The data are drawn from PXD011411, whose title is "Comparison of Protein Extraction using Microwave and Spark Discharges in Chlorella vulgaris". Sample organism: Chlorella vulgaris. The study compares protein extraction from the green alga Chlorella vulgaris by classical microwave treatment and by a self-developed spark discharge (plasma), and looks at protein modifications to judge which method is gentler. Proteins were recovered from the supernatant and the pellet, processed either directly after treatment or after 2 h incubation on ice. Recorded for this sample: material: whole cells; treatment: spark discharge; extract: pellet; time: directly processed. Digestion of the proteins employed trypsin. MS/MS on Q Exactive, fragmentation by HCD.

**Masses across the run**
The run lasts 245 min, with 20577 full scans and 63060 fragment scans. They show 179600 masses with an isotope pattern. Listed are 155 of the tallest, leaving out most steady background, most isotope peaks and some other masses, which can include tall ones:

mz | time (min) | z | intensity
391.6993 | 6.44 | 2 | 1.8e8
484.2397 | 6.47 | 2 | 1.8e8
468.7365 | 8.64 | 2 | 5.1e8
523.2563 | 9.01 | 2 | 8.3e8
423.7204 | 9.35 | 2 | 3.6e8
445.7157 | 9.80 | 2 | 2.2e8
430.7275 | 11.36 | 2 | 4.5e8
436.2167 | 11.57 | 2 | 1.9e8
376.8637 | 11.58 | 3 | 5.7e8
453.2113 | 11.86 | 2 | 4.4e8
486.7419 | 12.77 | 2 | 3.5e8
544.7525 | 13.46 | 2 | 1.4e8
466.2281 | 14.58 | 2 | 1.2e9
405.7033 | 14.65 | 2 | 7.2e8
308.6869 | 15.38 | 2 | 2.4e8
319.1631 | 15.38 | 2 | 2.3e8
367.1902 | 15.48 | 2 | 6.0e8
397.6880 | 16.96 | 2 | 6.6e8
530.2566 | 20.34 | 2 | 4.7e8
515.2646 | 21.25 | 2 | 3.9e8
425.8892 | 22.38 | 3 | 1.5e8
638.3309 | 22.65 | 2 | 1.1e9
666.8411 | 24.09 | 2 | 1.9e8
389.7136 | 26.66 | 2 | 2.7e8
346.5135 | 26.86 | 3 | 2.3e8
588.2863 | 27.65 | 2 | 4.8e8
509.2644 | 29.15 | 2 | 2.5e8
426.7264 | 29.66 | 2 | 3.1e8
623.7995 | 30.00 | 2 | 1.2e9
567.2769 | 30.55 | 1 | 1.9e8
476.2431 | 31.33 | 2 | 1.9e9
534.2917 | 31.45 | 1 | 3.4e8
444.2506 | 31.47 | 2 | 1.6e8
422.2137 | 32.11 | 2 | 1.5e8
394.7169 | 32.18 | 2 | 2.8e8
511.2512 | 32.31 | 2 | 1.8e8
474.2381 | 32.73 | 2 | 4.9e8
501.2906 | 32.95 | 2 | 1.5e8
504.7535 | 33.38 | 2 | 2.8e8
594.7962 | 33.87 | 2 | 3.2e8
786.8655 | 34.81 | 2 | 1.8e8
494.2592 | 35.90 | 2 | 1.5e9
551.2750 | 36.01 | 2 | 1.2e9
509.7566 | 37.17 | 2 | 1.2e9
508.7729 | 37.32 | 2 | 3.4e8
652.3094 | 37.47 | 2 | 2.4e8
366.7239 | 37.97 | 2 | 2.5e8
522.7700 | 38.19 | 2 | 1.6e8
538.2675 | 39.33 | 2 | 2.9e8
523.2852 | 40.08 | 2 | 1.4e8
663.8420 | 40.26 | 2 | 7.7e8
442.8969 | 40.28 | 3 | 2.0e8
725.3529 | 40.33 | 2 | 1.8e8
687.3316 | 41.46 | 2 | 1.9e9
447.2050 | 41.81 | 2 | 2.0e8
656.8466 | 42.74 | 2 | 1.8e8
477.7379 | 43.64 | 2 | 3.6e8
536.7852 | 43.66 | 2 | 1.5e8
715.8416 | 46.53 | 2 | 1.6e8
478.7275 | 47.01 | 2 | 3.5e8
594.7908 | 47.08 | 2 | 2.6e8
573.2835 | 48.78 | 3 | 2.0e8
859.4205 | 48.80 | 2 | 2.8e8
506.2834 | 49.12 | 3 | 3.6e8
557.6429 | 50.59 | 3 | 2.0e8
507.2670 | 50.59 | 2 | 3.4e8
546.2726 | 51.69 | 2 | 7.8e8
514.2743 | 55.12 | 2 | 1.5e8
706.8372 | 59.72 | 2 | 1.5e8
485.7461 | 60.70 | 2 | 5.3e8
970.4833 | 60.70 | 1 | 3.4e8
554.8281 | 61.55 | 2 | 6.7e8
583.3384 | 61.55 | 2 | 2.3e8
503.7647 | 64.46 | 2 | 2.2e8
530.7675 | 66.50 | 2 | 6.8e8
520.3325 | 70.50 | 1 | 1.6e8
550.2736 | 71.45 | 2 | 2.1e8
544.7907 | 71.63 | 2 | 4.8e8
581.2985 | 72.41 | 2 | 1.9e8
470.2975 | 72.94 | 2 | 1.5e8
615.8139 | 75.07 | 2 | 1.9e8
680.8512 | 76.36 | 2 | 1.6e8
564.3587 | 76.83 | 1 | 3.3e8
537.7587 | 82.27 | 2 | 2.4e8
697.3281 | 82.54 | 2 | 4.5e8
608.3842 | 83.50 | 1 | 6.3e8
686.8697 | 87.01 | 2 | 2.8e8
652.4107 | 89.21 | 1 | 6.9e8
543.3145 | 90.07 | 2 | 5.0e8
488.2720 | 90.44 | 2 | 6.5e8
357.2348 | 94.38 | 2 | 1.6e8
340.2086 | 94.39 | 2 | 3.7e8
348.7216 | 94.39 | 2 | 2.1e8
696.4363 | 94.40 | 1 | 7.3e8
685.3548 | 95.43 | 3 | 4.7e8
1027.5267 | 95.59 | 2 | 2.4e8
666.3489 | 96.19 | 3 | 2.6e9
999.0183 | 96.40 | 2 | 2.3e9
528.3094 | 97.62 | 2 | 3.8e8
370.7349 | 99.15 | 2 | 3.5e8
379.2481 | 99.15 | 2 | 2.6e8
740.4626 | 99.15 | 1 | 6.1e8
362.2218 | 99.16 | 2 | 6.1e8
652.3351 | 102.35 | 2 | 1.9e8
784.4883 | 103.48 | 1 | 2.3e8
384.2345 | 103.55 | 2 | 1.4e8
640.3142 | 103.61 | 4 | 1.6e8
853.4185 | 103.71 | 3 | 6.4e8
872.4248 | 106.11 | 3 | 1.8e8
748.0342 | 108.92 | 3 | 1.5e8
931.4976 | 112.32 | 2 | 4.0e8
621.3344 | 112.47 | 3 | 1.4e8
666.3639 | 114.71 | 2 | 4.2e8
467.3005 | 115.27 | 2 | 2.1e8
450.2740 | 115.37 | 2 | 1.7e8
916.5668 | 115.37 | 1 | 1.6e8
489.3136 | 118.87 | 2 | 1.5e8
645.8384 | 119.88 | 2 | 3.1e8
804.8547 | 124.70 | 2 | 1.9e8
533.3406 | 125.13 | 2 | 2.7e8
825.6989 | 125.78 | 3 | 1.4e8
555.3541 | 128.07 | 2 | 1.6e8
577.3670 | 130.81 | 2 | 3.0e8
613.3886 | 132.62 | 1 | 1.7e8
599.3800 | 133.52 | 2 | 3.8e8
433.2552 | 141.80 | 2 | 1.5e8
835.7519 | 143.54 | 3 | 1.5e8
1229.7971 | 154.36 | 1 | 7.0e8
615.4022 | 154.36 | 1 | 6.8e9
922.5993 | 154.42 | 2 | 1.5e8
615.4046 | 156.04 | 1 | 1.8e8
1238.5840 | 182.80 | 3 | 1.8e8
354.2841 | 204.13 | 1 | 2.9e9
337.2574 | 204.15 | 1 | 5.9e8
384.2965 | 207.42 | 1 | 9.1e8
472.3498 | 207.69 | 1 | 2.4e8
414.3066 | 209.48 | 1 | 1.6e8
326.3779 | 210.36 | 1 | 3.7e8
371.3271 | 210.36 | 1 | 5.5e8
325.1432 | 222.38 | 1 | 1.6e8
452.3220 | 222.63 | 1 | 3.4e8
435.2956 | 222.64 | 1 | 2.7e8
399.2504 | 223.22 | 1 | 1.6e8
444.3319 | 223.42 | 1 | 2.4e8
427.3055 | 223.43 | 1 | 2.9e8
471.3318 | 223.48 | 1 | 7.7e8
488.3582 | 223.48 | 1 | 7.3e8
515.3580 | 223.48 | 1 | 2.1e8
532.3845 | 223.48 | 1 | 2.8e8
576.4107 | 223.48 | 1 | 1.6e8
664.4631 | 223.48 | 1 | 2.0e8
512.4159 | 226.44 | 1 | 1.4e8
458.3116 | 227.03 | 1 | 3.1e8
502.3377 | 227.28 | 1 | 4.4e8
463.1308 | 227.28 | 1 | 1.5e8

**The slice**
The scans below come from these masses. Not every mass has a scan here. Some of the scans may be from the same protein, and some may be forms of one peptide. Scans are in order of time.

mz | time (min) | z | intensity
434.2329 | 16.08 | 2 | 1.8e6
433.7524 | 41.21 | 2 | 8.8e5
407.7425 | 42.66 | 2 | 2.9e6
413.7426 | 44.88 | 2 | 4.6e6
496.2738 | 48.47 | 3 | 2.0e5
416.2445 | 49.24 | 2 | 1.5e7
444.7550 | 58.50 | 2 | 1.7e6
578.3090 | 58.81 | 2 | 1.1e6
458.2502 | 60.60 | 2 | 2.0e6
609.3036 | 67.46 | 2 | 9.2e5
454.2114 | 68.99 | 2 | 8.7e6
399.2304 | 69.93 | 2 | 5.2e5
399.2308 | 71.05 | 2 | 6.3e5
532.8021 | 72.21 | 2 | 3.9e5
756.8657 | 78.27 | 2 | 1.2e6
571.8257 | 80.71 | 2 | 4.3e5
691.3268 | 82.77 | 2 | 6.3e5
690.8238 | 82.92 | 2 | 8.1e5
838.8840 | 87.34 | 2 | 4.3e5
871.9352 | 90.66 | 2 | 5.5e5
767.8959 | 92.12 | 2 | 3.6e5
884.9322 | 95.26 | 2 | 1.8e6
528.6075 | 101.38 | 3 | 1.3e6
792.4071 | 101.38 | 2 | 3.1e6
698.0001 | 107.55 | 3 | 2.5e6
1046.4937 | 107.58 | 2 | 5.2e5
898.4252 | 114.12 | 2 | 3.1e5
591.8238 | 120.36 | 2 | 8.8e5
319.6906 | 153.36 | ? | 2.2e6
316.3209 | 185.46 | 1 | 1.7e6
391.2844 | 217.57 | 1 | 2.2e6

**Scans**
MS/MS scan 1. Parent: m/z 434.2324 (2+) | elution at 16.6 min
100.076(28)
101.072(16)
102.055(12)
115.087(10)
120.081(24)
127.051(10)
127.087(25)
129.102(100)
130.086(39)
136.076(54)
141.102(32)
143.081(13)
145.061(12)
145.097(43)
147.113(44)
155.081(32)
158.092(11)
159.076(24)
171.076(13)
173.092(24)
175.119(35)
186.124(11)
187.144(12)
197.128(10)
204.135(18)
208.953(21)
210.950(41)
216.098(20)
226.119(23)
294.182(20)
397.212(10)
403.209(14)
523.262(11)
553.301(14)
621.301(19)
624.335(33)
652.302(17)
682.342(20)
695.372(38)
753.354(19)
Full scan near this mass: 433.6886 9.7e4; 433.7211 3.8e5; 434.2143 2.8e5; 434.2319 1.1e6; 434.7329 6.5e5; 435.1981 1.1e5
Peptide matches: {"ATAASTAFK": 0.99}
Protein: Senescence domain-containing protein (D9Q98_001497, A0A9D4Z3C2)
Matched peaks: {"147.113": "y(1)", "294.182": "y(2)", "553.301": "y(5)", "624.335": "y(6)", "695.372": "y(7)", "173.092": "b(2)", "129.102": "y(1)-H2O", "130.086": "y(1)-NH3", "155.081": "b(2)-H2O", "226.119": "b(3)-H2O", "145.097": "a(2)", "120.081": "immonium F"}

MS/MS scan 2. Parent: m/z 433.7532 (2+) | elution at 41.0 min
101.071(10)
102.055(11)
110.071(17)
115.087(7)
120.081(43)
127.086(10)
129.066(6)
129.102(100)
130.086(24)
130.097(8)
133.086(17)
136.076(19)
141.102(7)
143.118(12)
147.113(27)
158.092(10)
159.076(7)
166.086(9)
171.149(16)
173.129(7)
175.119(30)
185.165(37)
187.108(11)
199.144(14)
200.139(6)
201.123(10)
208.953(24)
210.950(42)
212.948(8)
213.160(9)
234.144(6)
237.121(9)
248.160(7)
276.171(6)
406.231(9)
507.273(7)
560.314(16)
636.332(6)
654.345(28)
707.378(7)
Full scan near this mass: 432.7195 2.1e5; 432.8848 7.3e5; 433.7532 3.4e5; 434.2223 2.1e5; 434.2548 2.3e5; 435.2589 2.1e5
Peptide matches: {"LVFTTGTK": 0.99}
Protein: Plastid lipid-associated protein/fibrillin conserved domain-containing protein (D9Q98_007444, A0A9D4YVL5)
Matched peaks: {"147.113": "y(1)", "248.160": "y(2)", "406.231": "y(4)", "507.273": "y(5)", "654.345": "y(6)", "213.160": "b(2)", "129.102": "y(1)-H2O", "130.086": "y(1)-NH3", "636.332": "y(6)-H2O", "185.165": "a(2)", "120.081": "immonium F"}

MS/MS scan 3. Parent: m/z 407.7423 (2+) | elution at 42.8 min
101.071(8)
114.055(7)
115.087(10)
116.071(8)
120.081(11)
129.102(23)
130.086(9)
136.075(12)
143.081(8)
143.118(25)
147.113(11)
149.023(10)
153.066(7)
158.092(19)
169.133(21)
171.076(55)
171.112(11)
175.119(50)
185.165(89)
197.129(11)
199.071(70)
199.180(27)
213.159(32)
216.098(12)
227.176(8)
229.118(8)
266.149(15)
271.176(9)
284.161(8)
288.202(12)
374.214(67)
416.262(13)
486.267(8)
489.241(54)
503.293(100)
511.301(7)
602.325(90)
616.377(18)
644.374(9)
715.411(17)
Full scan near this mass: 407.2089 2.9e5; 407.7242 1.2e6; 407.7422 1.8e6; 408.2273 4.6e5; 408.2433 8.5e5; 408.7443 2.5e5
Peptide matches: {"VLLDAAGR": 0.90}
Matched peaks: {"175.119": "y(1)", "374.214": "y(4)", "489.241": "y(5)", "602.325": "y(6)", "715.411": "y(7)", "213.159": "b(2)", "158.092": "y(1)-NH3", "185.165": "a(2)", "115.087": "AA-CO internal", "143.081": "AA internal", "199.180": "LL-CO internal", "227.176": "LL internal", "229.118": "LD internal"}

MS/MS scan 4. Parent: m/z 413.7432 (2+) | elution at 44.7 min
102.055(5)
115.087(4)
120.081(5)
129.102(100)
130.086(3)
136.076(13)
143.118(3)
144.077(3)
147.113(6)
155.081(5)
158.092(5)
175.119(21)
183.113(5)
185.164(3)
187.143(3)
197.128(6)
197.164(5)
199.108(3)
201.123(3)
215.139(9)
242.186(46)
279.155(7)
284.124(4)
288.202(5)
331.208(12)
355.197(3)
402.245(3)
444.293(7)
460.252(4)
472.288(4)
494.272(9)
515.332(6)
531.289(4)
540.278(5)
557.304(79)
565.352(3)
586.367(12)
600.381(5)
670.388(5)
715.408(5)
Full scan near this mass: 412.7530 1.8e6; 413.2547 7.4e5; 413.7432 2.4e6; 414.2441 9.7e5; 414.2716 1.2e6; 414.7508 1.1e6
Peptide matches: {"DPAVGVIR": 0.70}
Protein: Origin recognition complex subunit 4 (D9Q98_004562, A0A9D4TQ38), if the peptide is right
Matched peaks: {"175.119": "y(1)", "288.202": "y(2)", "444.293": "y(4)", "284.124": "b(3)", "158.092": "y(1)-NH3"}

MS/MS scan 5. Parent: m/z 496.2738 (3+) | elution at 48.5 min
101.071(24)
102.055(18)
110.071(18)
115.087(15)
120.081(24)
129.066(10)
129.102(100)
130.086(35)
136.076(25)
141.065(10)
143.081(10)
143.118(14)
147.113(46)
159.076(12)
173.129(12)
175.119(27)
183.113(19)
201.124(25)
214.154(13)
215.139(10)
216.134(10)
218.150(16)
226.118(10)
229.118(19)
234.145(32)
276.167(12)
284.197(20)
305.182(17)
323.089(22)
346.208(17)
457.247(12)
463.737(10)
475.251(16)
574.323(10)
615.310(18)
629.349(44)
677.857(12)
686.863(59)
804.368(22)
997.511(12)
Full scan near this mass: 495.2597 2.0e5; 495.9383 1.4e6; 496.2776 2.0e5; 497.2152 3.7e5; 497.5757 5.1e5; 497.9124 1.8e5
Peptide matches: {"IDSLRPGASAAAAASK via the M+1 peak": 0.90}
Protein: Transmembrane protein (D9Q98_008204, A0A9D4TGB2)
Matched peaks: {"147.113": "y(1)", "234.145": "y(2)", "305.182": "y(3)", "629.349": "y(14) 2+", "686.863": "y(15) 2+", "229.118": "b(2)", "129.102": "y(1)-H2O", "130.086": "y(1)-NH3", "216.134": "y(2)-H2O", "677.857": "y(15)-H2O 2+", "201.124": "a(2)", "226.118": "PGA internal"}

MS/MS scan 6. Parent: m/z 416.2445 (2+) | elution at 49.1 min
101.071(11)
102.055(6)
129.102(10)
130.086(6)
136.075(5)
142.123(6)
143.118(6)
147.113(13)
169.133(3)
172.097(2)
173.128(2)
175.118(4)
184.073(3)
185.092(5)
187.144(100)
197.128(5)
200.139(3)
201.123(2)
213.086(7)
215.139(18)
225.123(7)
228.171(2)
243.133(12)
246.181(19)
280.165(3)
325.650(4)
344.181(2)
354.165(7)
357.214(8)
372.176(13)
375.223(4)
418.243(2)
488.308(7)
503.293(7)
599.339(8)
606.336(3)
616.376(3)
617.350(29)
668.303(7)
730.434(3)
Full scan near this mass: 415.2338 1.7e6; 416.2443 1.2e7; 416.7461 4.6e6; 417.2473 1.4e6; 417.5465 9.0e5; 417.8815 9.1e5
Peptide matches: {"TIELEVK": 0.99}
Protein: Uncharacterized protein (D9Q98_009591, A0A9D4TFG6)
Matched peaks: {"147.113": "y(1)", "246.181": "y(2)", "375.223": "y(3)", "488.308": "y(4)", "617.350": "y(5)", "730.434": "y(6)", "215.139": "b(2)", "344.181": "b(3)", "129.102": "y(1)-H2O", "130.086": "y(1)-NH3", "228.171": "y(2)-H2O", "357.214": "y(3)-H2O", "599.339": "y(5)-H2O", "197.128": "b(2)-H2O", "187.144": "a(2)", "225.123": "IE-H2O internal", "243.133": "IE internal", "354.165": "ELE-H2O internal", "372.176": "ELE internal", "102.055": "immonium E"}

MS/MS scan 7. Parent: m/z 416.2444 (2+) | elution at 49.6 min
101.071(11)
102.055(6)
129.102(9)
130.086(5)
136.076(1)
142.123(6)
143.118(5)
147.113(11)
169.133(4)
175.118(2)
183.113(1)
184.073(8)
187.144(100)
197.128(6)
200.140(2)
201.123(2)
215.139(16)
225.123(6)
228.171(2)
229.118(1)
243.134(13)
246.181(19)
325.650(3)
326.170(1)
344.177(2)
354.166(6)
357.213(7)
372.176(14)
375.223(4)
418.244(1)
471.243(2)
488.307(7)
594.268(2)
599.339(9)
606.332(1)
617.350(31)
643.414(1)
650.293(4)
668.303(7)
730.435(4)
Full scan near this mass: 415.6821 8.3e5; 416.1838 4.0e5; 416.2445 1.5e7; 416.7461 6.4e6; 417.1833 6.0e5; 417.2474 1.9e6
Same precursor as scan 6. The peaks in common include that scan's b(2), b(3), y(1), y(2), y(3), y(4), y(5) and y(6).
Peptide matches: {"TIELEVK": 0.99}
Protein: Uncharacterized protein (D9Q98_009591, A0A9D4TFG6)
Matched peaks: {"147.113": "y(1)", "246.181": "y(2)", "375.223": "y(3)", "488.307": "y(4)", "617.350": "y(5)", "730.435": "y(6)", "215.139": "b(2)", "344.177": "b(3)", "129.102": "y(1)-H2O", "130.086": "y(1)-NH3", "228.171": "y(2)-H2O", "357.213": "y(3)-H2O", "599.339": "y(5)-H2O", "197.128": "b(2)-H2O", "326.170": "b(3)-H2O", "187.144": "a(2)", "201.123": "EV-CO internal", "225.123": "IE-H2O internal", "229.118": "EV internal", "243.134": "IE internal", "354.166": "ELE-H2O internal", "372.176": "ELE internal", "471.243": "ELEV internal", "102.055": "immonium E"}

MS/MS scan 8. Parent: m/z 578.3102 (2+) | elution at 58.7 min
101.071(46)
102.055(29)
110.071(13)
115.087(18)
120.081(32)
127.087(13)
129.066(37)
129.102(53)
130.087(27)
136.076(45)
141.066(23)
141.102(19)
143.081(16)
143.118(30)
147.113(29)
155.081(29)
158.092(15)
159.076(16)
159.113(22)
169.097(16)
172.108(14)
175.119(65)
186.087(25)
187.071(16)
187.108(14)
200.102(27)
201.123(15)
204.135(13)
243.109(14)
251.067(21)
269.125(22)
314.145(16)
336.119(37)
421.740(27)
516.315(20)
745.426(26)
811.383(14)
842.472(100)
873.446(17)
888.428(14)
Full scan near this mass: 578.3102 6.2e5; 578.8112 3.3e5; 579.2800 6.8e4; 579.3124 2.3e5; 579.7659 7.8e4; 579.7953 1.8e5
Peptide matches: {"AGANPTQLLDR": 0.99}
Protein: Clp R domain-containing protein (D9Q98_002118, A0A9D4TVP3)
Matched peaks: {"175.119": "y(1)", "516.315": "y(4)", "745.426": "y(6)", "842.472": "y(7)", "421.740": "y(7) 2+", "129.066": "b(2)", "200.102": "b(3)", "314.145": "b(4)", "158.092": "y(1)-NH3", "101.071": "a(2)", "172.108": "a(3)", "243.109": "GAN internal"}

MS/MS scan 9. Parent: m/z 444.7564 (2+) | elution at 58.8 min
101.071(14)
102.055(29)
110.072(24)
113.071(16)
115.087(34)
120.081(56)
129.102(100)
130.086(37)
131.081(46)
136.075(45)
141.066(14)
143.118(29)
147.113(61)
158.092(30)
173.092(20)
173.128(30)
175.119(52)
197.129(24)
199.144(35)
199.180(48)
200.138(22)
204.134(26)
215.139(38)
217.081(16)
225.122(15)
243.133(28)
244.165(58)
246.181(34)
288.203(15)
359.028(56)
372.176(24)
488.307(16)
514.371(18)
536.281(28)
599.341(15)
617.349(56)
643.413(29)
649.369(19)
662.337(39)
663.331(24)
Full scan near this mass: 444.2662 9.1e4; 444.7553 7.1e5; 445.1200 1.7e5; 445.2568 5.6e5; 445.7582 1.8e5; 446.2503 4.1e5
Relative to scan 6, this peptide measures about 57.02 Da heavier. Recurring here: scan 6's y(1), y(2), y(4) and y(5).
Peptide matches: {"[+57.0215]-TIELEVK": 0.70}
Protein: Uncharacterized protein (D9Q98_009591, A0A9D4TFG6), if the peptide is right
Matched peaks: {"147.113": "y(1)", "246.181": "y(2)", "488.307": "y(4)", "617.349": "y(5)", "129.102": "y(1)-H2O", "130.086": "y(1)-NH3", "599.341": "y(5)-H2O", "131.081": "a(1)", "244.165": "a(2)", "372.176": "ELE internal", "102.055": "immonium E"}

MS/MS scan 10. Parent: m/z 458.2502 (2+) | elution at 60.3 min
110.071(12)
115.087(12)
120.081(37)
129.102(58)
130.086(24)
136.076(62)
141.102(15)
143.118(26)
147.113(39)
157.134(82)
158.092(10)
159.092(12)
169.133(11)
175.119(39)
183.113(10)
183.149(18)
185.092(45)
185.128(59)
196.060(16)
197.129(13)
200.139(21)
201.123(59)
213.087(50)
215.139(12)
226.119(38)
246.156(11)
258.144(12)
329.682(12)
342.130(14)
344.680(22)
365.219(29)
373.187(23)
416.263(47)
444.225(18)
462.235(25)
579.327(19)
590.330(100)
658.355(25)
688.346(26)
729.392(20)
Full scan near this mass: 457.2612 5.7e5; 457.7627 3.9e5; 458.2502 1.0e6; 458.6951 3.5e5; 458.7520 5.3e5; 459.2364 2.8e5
Peptide matches: {"DPIPQFAK": 0.95}
Protein: Pyruvate dehydrogenase E1 component subunit alpha (D9Q98_009489, A0A9D4TFC1)
Matched peaks: {"147.113": "y(1)", "365.219": "y(3)", "590.330": "y(5)", "213.087": "b(2)", "129.102": "y(1)-H2O", "130.086": "y(1)-NH3", "200.139": "y(2)-H2O", "201.123": "y(2)-NH3", "185.092": "a(2)", "373.187": "PQF internal", "444.225": "PQFA internal", "120.081": "immonium F"}

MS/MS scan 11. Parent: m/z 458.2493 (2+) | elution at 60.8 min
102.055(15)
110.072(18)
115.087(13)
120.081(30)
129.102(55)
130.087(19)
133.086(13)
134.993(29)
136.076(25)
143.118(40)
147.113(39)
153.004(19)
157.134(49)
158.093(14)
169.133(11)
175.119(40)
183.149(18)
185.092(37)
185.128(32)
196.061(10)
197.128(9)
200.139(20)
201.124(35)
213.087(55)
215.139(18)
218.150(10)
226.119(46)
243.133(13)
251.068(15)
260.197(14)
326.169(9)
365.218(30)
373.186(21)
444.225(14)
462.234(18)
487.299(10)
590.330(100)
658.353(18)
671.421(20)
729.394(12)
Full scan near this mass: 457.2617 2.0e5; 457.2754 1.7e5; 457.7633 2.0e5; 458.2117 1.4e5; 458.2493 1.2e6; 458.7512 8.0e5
The same precursor as scan 10. Recurring here: scan 10's b(2), y(1), y(3) and y(5).
Peptide matches: {"DPIPQFAK": 0.99}
Protein: Pyruvate dehydrogenase E1 component subunit alpha (D9Q98_009489, A0A9D4TFC1)
Matched peaks: {"147.113": "y(1)", "218.150": "y(2)", "365.218": "y(3)", "590.330": "y(5)", "213.087": "b(2)", "326.169": "b(3)", "129.102": "y(1)-H2O", "130.087": "y(1)-NH3", "200.139": "y(2)-H2O", "201.124": "y(2)-NH3", "185.092": "a(2)", "373.186": "PQF internal", "444.225": "PQFA internal", "120.081": "immonium F"}

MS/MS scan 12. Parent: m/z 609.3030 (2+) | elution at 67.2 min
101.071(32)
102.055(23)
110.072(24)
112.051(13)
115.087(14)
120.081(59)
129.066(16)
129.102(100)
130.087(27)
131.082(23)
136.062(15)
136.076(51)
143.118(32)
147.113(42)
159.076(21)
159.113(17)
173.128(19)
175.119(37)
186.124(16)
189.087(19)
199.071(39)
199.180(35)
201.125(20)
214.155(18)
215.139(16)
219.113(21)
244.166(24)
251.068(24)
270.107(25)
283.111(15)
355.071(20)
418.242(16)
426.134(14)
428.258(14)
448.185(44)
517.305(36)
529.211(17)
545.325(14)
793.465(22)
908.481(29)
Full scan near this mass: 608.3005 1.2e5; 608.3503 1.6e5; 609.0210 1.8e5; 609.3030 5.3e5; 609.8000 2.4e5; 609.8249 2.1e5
Peptide matches: {"DTAANVEAALDK": 0.60}
Protein: Molybdopterin biosynthesis protein CNX1 (D9Q98_009213, A0A9D4TP47), if the peptide is right
Matched peaks: {"147.113": "y(1)", "517.305": "y(5)", "129.102": "y(1)-H2O", "130.087": "y(1)-NH3", "428.258": "y(4)-H2O", "199.071": "b(2)-H2O", "270.107": "b(3)-H2O", "189.087": "a(2)", "102.055": "immonium E"}

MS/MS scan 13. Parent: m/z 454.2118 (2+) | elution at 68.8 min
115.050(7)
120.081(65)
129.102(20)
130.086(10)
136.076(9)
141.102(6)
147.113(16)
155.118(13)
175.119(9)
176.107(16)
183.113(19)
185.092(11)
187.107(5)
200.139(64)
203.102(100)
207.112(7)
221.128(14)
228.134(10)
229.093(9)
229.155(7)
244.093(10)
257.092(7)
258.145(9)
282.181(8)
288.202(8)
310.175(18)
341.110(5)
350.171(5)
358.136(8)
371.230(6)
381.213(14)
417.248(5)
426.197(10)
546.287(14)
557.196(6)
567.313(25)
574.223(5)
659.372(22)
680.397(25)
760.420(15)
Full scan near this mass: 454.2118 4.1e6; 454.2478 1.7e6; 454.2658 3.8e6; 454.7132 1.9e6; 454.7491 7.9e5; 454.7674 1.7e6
Peptide matches: {"GGNEISFPS": 0.80}
Protein: Uncharacterized protein (D9Q98_007602, A0A9D4TLM7), if the peptide is right
Matched peaks: {"203.102": "y(2)", "350.171": "y(3)", "115.050": "b(2)", "229.093": "b(3)", "358.136": "b(4)", "185.092": "y(2)-H2O", "341.110": "b(4)-NH3", "120.081": "immonium F"}

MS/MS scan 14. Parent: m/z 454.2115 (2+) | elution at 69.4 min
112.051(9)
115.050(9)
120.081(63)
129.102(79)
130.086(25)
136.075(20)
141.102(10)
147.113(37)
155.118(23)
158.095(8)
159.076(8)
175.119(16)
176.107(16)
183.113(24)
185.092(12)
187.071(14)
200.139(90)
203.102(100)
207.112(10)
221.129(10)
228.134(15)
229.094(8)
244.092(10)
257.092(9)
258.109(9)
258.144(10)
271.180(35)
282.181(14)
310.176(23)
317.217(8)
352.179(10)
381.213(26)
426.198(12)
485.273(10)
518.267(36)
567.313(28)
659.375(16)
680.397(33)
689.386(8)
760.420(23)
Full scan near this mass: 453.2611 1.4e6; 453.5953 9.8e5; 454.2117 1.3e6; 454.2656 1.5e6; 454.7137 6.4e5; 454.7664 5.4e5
Peptide matches: unidentified

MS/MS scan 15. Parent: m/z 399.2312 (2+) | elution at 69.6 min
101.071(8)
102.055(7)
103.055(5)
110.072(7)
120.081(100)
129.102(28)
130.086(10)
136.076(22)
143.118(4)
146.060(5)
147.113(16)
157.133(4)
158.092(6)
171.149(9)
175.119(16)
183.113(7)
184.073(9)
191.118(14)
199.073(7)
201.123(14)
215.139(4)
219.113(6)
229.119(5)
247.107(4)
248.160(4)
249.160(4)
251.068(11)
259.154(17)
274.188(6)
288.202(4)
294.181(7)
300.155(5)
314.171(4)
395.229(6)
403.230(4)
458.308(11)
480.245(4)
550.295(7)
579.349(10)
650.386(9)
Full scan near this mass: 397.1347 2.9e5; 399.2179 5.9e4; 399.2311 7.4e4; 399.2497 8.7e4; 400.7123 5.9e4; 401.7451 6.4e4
Peptide matches: {"FAALTFK": 0.98}
Protein: Plastid lipid-associated protein/fibrillin conserved domain-containing protein (D9Q98_007444, A0A9D4YVL5)
Matched peaks: {"147.113": "y(1)", "294.181": "y(2)", "395.229": "y(3)", "579.349": "y(5)", "650.386": "y(6)", "219.113": "b(2)", "403.230": "b(4)", "129.102": "y(1)-H2O", "130.086": "y(1)-NH3", "191.118": "a(2)", "215.139": "LT internal", "120.081": "immonium F"}

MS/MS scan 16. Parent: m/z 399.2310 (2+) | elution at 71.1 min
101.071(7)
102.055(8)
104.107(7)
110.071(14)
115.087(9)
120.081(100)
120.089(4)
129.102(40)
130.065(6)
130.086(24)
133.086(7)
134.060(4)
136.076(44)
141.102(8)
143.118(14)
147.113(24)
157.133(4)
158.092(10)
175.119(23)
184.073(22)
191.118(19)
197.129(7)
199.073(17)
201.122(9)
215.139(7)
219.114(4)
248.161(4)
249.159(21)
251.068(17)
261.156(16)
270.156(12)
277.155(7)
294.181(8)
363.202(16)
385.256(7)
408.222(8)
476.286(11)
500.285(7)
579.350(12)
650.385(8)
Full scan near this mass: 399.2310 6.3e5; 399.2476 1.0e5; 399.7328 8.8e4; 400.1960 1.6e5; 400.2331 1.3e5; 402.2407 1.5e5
The same precursor as scan 15. Recurring here: that scan's b(2), y(1), y(2), y(5) and y(6).
Peptide matches: {"FAALTFK": 0.90}
Protein: Plastid lipid-associated protein/fibrillin conserved domain-containing protein (D9Q98_007444, A0A9D4YVL5)
Matched peaks: {"147.113": "y(1)", "294.181": "y(2)", "579.350": "y(5)", "650.385": "y(6)", "219.114": "b(2)", "129.102": "y(1)-H2O", "130.086": "y(1)-NH3", "277.155": "y(2)-NH3", "191.118": "a(2)", "120.081": "immonium F"}

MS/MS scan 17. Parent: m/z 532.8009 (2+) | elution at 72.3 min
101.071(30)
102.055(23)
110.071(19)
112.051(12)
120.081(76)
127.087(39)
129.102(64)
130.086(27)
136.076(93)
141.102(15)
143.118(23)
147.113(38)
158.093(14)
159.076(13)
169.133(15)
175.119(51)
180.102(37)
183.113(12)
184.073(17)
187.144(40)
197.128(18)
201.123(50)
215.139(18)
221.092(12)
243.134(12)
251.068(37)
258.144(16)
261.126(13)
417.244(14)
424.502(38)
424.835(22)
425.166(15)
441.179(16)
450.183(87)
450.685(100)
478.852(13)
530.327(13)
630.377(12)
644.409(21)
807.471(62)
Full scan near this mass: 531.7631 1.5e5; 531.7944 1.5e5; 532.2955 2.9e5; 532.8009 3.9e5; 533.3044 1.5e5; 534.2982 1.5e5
Peptide matches: {"YGTLLELQK": 0.90}
Protein: Clp R domain-containing protein (D9Q98_002118, A0A9D4TVP3)
Matched peaks: {"147.113": "y(1)", "630.377": "y(5)", "221.092": "b(2)", "129.102": "y(1)-H2O", "130.086": "y(1)-NH3", "258.144": "y(2)-NH3", "101.071": "immonium Q", "102.055": "immonium E", "136.076": "immonium Y"}

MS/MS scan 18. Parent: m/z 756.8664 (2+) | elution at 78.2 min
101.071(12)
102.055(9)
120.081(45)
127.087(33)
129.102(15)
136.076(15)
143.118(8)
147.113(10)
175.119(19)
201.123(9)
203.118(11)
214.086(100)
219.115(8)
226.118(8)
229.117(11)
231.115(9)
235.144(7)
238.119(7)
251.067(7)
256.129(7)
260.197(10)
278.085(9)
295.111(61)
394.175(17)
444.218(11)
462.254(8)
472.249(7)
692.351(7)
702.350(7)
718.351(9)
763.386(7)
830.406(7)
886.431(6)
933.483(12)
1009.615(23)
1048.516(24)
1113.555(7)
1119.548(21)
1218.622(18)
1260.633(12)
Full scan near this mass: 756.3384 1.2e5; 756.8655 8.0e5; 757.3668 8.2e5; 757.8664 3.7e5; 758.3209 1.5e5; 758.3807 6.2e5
Peptide matches: {"FM[+15.9949]VAN[+0.9840]GLATESDIK": 0.99}
Protein: Pyruvate dehydrogenase E1 component subunit alpha (D9Q98_009489, A0A9D4TFC1)
Matched peaks: {"147.113": "y(1)", "260.197": "y(2)", "462.254": "y(4)", "692.351": "y(6)", "763.386": "y(7)", "933.483": "y(9)", "1048.516": "y(10)", "1119.548": "y(11)", "1218.622": "y(12)", "295.111": "b(2)", "394.175": "b(3)", "129.102": "y(1)-H2O", "231.115": "b(2)-CH4SO", "102.055": "immonium E", "120.081": "immonium F"}

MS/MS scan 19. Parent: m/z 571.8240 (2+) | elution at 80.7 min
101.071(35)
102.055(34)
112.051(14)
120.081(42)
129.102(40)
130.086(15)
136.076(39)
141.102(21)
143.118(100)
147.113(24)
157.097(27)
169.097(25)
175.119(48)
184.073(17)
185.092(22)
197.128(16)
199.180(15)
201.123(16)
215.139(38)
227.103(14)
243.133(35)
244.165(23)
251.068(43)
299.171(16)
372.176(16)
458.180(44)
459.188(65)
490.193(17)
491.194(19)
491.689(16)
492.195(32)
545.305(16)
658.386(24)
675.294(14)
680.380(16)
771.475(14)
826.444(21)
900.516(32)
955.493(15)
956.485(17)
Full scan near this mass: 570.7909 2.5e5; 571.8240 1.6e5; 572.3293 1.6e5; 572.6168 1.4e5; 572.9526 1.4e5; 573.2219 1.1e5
Peptide matches: {"LEEIIQEIR": 0.99}
Protein: Clp R domain-containing protein (D9Q98_002118, A0A9D4TVP3)
Matched peaks: {"175.119": "y(1)", "545.305": "y(4)", "658.386": "y(5)", "771.475": "y(6)", "900.516": "y(7)", "243.133": "b(2)", "372.176": "b(3)", "215.139": "a(2)", "101.071": "immonium Q", "102.055": "immonium E"}

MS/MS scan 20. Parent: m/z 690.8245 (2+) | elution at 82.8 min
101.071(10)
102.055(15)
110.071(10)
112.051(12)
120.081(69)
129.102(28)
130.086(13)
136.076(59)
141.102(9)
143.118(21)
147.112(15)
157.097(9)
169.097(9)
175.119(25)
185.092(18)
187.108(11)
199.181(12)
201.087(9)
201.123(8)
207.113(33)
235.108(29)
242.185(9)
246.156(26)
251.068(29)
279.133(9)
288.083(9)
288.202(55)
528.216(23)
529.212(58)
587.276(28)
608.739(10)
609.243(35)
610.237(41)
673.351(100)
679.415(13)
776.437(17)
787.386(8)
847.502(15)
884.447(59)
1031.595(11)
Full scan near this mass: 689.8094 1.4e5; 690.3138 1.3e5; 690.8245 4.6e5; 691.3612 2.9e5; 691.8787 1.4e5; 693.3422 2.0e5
Peptide matches: {"YAFDPSLPEDAR": 0.99}
Protein: 5'-nucleotidase (D9Q98_005985, A0A9D4TWM9)
Matched peaks: {"175.119": "y(1)", "246.156": "y(2)", "587.276": "y(5)", "884.447": "y(8)", "235.108": "b(2)", "207.113": "a(2)", "102.055": "immonium E", "120.081": "immonium F", "136.076": "immonium Y"}

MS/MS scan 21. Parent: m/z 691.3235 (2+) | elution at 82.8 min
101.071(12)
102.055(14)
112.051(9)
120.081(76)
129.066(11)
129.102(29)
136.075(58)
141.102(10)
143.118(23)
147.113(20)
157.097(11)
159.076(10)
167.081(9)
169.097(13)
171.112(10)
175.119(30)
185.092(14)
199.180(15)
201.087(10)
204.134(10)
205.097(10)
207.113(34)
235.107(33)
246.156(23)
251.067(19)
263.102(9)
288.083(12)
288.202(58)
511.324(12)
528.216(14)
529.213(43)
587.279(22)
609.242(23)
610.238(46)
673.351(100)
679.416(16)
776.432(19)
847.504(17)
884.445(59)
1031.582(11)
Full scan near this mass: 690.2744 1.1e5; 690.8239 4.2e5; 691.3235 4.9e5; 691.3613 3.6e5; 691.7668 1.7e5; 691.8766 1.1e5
Peptide matches: {"YAFDPSLPEDAR via the M+1 peak": 0.75}
Protein: 5'-nucleotidase (D9Q98_005985, A0A9D4TWM9), if the peptide is right
Matched peaks: {"175.119": "y(1)", "246.156": "y(2)", "587.279": "y(5)", "884.445": "y(8)", "235.107": "b(2)", "207.113": "a(2)", "102.055": "immonium E", "120.081": "immonium F", "136.075": "immonium Y"}

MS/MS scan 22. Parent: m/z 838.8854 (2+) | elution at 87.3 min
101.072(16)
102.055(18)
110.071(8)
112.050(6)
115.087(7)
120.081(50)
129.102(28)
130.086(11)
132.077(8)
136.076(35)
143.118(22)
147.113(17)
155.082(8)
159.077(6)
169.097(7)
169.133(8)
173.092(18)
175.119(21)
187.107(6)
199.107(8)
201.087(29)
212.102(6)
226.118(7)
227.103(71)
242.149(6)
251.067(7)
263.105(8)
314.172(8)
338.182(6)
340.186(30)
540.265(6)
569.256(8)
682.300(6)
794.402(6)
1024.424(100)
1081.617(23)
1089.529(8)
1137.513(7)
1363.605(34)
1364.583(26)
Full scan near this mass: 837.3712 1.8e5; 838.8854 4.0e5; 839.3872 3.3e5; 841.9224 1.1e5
Peptide matches: {"AELPELPSEEDEYR": 0.90}
Protein: Gfo/Idh/MocA-like oxidoreductase N-terminal domain-containing protein (D9Q98_005673, A0A9D4TMP1)
Matched peaks: {"175.119": "y(1)", "338.182": "y(2)", "1024.424": "y(8)", "1137.513": "y(9)", "569.256": "y(9) 2+", "1363.605": "y(11)", "682.300": "y(11) 2+", "201.087": "b(2)", "314.172": "b(3)", "540.265": "b(5)", "173.092": "a(2)", "340.186": "ELP internal", "102.055": "immonium E", "136.076": "immonium Y"}

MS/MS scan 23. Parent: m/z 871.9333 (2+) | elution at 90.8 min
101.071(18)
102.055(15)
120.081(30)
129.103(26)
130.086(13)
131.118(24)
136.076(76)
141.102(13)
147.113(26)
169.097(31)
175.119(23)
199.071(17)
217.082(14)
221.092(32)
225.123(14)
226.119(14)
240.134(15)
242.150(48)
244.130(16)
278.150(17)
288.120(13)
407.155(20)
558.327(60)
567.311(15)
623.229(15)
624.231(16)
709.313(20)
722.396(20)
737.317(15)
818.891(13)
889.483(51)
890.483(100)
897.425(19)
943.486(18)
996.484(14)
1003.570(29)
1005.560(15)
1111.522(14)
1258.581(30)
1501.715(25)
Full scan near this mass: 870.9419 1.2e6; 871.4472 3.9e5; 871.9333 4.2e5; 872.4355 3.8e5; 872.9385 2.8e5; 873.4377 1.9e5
Peptide matches: {"IQSGVFDVSNESYGIK": 0.90}
Protein: Uncharacterized protein (D9Q98_001584, A0A9D4TUV4)
Matched peaks: {"147.113": "y(1)", "567.311": "y(5)", "897.425": "y(8)", "996.484": "y(9)", "1111.522": "y(10)", "1258.581": "y(11)", "1501.715": "y(14)", "242.150": "b(2)", "129.103": "y(1)-H2O", "130.086": "y(1)-NH3", "225.123": "b(2)-NH3", "226.119": "SGV-H2O internal", "244.130": "SGV internal", "101.071": "immonium Q", "102.055": "immonium E", "120.081": "immonium F", "136.076": "immonium Y"}

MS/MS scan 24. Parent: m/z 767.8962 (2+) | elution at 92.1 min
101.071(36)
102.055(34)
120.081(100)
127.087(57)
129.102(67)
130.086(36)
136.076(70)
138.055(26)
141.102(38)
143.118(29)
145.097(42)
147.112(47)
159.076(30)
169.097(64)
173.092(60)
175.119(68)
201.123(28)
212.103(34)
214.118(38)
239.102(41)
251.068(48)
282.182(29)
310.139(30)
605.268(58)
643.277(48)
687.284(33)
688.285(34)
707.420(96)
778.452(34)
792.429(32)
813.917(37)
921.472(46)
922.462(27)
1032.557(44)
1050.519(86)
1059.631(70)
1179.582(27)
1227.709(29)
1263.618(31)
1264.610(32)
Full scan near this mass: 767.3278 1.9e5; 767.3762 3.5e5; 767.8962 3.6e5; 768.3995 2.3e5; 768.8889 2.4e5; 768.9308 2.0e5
Peptide matches: {"TAVNVEEAFINTAR": 0.90}
Protein: Uncharacterized protein (D9Q98_001584, A0A9D4TUV4)
Matched peaks: {"175.119": "y(1)", "792.429": "y(7)", "921.472": "y(8)", "1050.519": "y(9)", "1263.618": "y(11)", "173.092": "b(2)", "145.097": "a(2)", "102.055": "immonium E", "120.081": "immonium F", "1264.610": "y(11) iso1"}

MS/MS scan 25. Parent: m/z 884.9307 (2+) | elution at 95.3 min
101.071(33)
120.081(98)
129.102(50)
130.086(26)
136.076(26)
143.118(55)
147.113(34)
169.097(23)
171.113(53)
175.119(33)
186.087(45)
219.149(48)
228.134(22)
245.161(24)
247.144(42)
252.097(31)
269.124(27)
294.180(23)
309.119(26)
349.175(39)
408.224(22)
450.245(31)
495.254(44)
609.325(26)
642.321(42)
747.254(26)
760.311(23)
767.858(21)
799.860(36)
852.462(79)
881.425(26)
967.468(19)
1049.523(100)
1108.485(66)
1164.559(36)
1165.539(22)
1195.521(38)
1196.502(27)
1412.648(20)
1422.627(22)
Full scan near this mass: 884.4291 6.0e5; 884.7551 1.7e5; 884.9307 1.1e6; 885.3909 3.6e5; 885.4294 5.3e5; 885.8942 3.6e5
Peptide matches: unknown

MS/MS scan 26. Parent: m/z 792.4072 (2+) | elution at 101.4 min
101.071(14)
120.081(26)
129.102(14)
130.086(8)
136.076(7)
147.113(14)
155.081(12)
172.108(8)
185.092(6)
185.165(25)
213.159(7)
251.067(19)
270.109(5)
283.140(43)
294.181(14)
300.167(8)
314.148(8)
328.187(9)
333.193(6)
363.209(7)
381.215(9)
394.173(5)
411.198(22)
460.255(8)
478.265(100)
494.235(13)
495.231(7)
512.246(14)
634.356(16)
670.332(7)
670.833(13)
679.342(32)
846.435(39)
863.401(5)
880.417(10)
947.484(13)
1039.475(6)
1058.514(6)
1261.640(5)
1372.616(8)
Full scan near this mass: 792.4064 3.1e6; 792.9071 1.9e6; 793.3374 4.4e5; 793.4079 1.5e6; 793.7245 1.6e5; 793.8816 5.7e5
Peptide matches: {"[+42.0106]-ALPGQQTPDGVPSFK": 0.99}
Protein: GTP-binding nuclear protein (D9Q98_001743, A0A9D4TUW7)
Matched peaks: {"147.113": "y(1)", "294.181": "y(2)", "478.265": "y(4)", "634.356": "y(6)", "846.435": "y(8)", "947.484": "y(9)", "679.342": "y(13) 2+", "381.215": "b(4)", "129.102": "y(1)-H2O", "130.086": "y(1)-NH3", "460.255": "y(4)-H2O", "1058.514": "y(10)-NH3", "670.332": "y(13)-H2O 2+", "670.833": "y(13)-NH3 2+", "155.081": "PG internal", "185.092": "PS internal", "270.109": "PDG internal", "283.140": "PGQ internal", "314.148": "GQQ internal", "411.198": "PGQQ internal", "512.246": "PGQQT internal", "101.071": "immonium Q", "120.081": "immonium F"}

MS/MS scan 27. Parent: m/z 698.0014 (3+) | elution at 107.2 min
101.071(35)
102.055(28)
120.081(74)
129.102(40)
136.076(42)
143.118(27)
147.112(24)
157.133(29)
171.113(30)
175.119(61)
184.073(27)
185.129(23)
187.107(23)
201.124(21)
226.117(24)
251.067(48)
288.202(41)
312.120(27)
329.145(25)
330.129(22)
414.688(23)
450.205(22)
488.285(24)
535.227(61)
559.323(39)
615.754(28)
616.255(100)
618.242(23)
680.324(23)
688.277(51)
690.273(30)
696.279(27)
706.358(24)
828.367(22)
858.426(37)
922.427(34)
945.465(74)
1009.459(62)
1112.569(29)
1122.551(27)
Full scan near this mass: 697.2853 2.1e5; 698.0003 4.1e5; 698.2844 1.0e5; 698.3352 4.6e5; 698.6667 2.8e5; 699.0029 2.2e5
Peptide matches: {"EEAVQEAAAALSSEM[+15.9949]AAELR": 0.99}
Protein: Transmembrane protein (D9Q98_008204, A0A9D4TGB2)
Matched peaks: {"175.119": "y(1)", "288.202": "y(2)", "488.285": "y(4)", "559.323": "y(5)", "706.358": "y(6)", "922.427": "y(8)", "1009.459": "y(9)", "1122.551": "y(10)", "330.129": "b(3)", "828.367": "b(8)", "858.426": "y(8)-CH4SO", "945.465": "y(9)-CH4SO", "312.120": "b(3)-H2O", "102.055": "a(1)", "329.145": "QEA internal", "101.071": "immonium Q"}

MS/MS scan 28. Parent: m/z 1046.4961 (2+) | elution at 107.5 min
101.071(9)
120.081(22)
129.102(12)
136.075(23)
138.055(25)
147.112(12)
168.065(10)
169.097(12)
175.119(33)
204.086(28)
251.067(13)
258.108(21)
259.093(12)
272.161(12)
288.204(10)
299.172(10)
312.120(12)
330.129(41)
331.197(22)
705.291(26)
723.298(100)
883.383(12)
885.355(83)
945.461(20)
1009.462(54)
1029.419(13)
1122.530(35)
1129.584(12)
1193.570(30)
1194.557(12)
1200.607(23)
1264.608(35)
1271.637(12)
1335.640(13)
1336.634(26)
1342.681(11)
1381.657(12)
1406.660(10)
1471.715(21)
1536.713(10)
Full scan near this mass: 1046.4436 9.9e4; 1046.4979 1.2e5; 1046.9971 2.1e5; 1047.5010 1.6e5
Same neutral mass as scan 27, at another charge and at about the same time. Shared peaks include scan 27's b(3), y(1), y(2), y(9) and y(10).
Peptide matches: {"EEAVQEAAAALSSEM[+15.9949]AAELR": 0.90}
Protein: Transmembrane protein (D9Q98_008204, A0A9D4TGB2)
Matched peaks: {"175.119": "y(1)", "288.204": "y(2)", "1009.462": "y(9)", "1122.530": "y(10)", "1193.570": "y(11)", "1264.608": "y(12)", "1335.640": "y(13)", "259.093": "b(2)", "330.129": "b(3)", "945.461": "y(9)-CH4SO", "1129.584": "y(11)-CH4SO", "312.120": "b(3)-H2O", "272.161": "ALS internal", "299.172": "AVQ internal", "101.071": "immonium Q"}

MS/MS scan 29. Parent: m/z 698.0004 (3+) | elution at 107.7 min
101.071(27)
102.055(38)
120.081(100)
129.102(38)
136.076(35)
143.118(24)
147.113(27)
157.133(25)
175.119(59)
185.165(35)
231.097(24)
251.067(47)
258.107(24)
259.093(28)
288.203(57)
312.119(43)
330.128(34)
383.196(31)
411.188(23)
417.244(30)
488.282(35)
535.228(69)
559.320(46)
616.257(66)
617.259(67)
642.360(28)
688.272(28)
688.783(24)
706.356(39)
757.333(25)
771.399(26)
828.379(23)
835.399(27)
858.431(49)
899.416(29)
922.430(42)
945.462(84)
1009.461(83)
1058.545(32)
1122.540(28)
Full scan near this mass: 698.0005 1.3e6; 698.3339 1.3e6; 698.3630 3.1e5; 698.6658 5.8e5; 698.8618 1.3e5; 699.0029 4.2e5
Same neutral mass as scan 28, in a different charge state and at about the same time. Recurring here: that scan's b(2), b(3), y(1), y(2), y(9) and y(10).
Peptide matches: {"EEAVQEAAAALSSEM[+15.9949]AAELR": 0.99}
Protein: Transmembrane protein (D9Q98_008204, A0A9D4TGB2)
Matched peaks: {"175.119": "y(1)", "288.203": "y(2)", "417.244": "y(3)", "488.282": "y(4)", "559.320": "y(5)", "706.356": "y(6)", "835.399": "y(7)", "922.430": "y(8)", "1009.461": "y(9)", "1122.540": "y(10)", "259.093": "b(2)", "330.128": "b(3)", "757.333": "b(7)", "828.379": "b(8)", "899.416": "b(9)", "642.360": "y(6)-CH4SO", "771.399": "y(7)-CH4SO", "858.431": "y(8)-CH4SO", "945.462": "y(9)-CH4SO", "1058.545": "y(10)-CH4SO", "312.119": "b(3)-H2O", "411.188": "b(4)-H2O", "102.055": "a(1)", "231.097": "a(2)", "258.107": "QE internal", "101.071": "immonium Q"}

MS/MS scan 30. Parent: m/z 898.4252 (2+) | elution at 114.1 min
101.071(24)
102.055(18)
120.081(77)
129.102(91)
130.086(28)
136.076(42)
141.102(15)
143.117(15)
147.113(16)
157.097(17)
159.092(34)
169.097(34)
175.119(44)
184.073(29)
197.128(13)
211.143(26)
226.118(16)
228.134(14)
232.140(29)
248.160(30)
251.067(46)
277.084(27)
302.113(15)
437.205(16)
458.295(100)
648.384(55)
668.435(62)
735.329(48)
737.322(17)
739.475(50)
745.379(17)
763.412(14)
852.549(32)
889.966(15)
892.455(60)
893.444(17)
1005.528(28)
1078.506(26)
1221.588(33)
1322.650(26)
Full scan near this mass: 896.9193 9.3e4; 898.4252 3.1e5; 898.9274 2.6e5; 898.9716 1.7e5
Peptide matches: {"WDATTSEIEN[+0.9840]GVFLGR": 0.99}
Protein: Plastid lipid-associated protein/fibrillin conserved domain-containing protein (D9Q98_007444, A0A9D4YVL5)
Matched peaks: {"175.119": "y(1)", "232.140": "y(2)", "648.384": "y(6)", "763.412": "y(7)", "892.455": "y(8)", "1005.528": "y(9)", "1221.588": "y(11)", "1322.650": "y(12)", "302.113": "b(2)", "102.055": "immonium E", "120.081": "immonium F", "159.092": "immonium W"}

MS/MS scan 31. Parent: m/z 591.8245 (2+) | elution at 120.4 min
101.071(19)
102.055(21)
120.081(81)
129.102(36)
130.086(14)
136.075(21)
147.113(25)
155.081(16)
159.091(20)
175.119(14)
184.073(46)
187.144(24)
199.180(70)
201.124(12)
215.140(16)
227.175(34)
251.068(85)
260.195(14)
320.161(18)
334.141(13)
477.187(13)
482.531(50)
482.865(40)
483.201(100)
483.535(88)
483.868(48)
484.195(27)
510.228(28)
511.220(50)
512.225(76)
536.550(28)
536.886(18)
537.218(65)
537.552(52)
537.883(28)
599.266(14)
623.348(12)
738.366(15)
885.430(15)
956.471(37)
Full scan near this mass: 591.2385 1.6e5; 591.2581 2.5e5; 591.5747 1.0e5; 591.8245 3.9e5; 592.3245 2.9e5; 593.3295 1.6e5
Peptide matches: {"ILAFDFDTLK": 0.99}
Protein: Plastid lipid-associated protein/fibrillin conserved domain-containing protein (D9Q98_007444, A0A9D4YVL5)
Matched peaks: {"147.113": "y(1)", "260.195": "y(2)", "738.366": "y(6)", "885.430": "y(7)", "956.471": "y(8)", "227.175": "b(2)", "129.102": "y(1)-H2O", "130.086": "y(1)-NH3", "199.180": "a(2)", "334.141": "AFD internal", "120.081": "immonium F"}

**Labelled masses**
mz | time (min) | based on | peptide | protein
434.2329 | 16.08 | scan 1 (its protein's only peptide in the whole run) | ATAASTAFK | Senescence domain-containing protein (A0A9D4Z3C2) (rests on one peptide)
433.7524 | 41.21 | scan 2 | LVFTTGTK | Plastid lipid-associated protein/fibrillin conserved domain-containing protein (A0A9D4YVL5)
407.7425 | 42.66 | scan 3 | VLLDAAGR | -
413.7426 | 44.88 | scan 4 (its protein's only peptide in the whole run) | DPAVGVIR (uncertain) | Origin recognition complex subunit 4 (A0A9D4TQ38), if the peptide is right (rests on one peptide)
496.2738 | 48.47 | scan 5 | IDSLRPGASAAAAASK via the M+1 peak | Transmembrane protein (A0A9D4TGB2)
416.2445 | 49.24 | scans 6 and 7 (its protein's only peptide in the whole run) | TIELEVK | Uncharacterized protein (A0A9D4TFG6) (rests on one peptide)
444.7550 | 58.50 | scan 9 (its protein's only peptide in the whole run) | [+57.0215]-TIELEVK (uncertain) | Uncharacterized protein (A0A9D4TFG6), if the peptide is right (rests on one peptide)
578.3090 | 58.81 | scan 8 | AGANPTQLLDR | Clp R domain-containing protein (A0A9D4TVP3)
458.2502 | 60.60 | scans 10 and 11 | DPIPQFAK | Pyruvate dehydrogenase E1 component subunit alpha (A0A9D4TFC1)
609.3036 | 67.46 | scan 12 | DTAANVEAALDK (uncertain) | Molybdopterin biosynthesis protein CNX1 (A0A9D4TP47), if the peptide is right
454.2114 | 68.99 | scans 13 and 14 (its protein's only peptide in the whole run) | GGNEISFPS (uncertain) | Uncharacterized protein (A0A9D4TLM7), if the peptide is right (rests on one peptide)
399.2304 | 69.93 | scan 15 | FAALTFK | Plastid lipid-associated protein/fibrillin conserved domain-containing protein (A0A9D4YVL5)
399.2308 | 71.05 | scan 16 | FAALTFK | Plastid lipid-associated protein/fibrillin conserved domain-containing protein (A0A9D4YVL5)
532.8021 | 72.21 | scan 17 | YGTLLELQK | Clp R domain-containing protein (A0A9D4TVP3)
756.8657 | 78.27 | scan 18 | FM[+15.9949]VAN[+0.9840]GLATESDIK | Pyruvate dehydrogenase E1 component subunit alpha (A0A9D4TFC1)
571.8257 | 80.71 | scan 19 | LEEIIQEIR | Clp R domain-containing protein (A0A9D4TVP3)
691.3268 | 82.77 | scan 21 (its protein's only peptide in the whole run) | YAFDPSLPEDAR via the M+1 peak (uncertain) | 5'-nucleotidase (A0A9D4TWM9), if the peptide is right (rests on one peptide)
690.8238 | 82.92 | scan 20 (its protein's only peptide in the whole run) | YAFDPSLPEDAR | 5'-nucleotidase (A0A9D4TWM9) (rests on one peptide)
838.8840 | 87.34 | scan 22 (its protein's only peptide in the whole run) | AELPELPSEEDEYR | Gfo/Idh/MocA-like oxidoreductase N-terminal domain-containing protein (A0A9D4TMP1) (rests on one peptide)
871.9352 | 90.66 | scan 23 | IQSGVFDVSNESYGIK | Uncharacterized protein (A0A9D4TUV4)
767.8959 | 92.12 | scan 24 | TAVNVEEAFINTAR | Uncharacterized protein (A0A9D4TUV4)
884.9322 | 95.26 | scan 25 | not assigned | -
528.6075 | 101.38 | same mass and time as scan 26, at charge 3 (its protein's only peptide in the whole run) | [+42.0106]-ALPGQQTPDGVPSFK | GTP-binding nuclear protein (A0A9D4TUW7) (rests on one peptide)
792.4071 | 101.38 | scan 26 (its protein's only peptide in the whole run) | [+42.0106]-ALPGQQTPDGVPSFK | GTP-binding nuclear protein (A0A9D4TUW7) (rests on one peptide)
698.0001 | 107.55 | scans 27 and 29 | EEAVQEAAAALSSEM[+15.9949]AAELR | Transmembrane protein (A0A9D4TGB2)
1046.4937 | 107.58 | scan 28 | EEAVQEAAAALSSEM[+15.9949]AAELR | Transmembrane protein (A0A9D4TGB2)
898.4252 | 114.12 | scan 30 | WDATTSEIEN[+0.9840]GVFLGR | Plastid lipid-associated protein/fibrillin conserved domain-containing protein (A0A9D4YVL5)
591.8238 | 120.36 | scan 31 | ILAFDFDTLK | Plastid lipid-associated protein/fibrillin conserved domain-containing protein (A0A9D4YVL5)
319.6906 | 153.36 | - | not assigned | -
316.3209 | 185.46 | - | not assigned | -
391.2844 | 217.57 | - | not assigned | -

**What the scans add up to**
- Scans 2, 15, 16, 30 and 31: 4 peptides of Plastid lipid-associated protein/fibrillin conserved domain-containing protein (D9Q98_007444, A0A9D4YVL5). These scans cover residues 98-105, 125-147 and 156-165 of its 231 residues.
- Scans 5, 27, 28 and 29: 2 peptides of Transmembrane protein (D9Q98_008204, A0A9D4TGB2). These scans cover residues 76-95 and 145-160 of its 184 residues.
- Scans 8, 17 and 19: 3 peptides of Clp R domain-containing protein (D9Q98_002118, A0A9D4TVP3). These scans cover residues 150-160, 232-240 and 601-609 of its 983 residues.
- Scans 10, 11 and 18: 2 peptides of Pyruvate dehydrogenase E1 component subunit alpha (D9Q98_009489, A0A9D4TFC1). These scans cover residues 347-368 of its 430 residues.
- Scans 23 and 24: 2 peptides of Uncharacterized protein (D9Q98_001584, A0A9D4TUV4). These scans cover residues 152-165 and 171-186 of its 217 residues.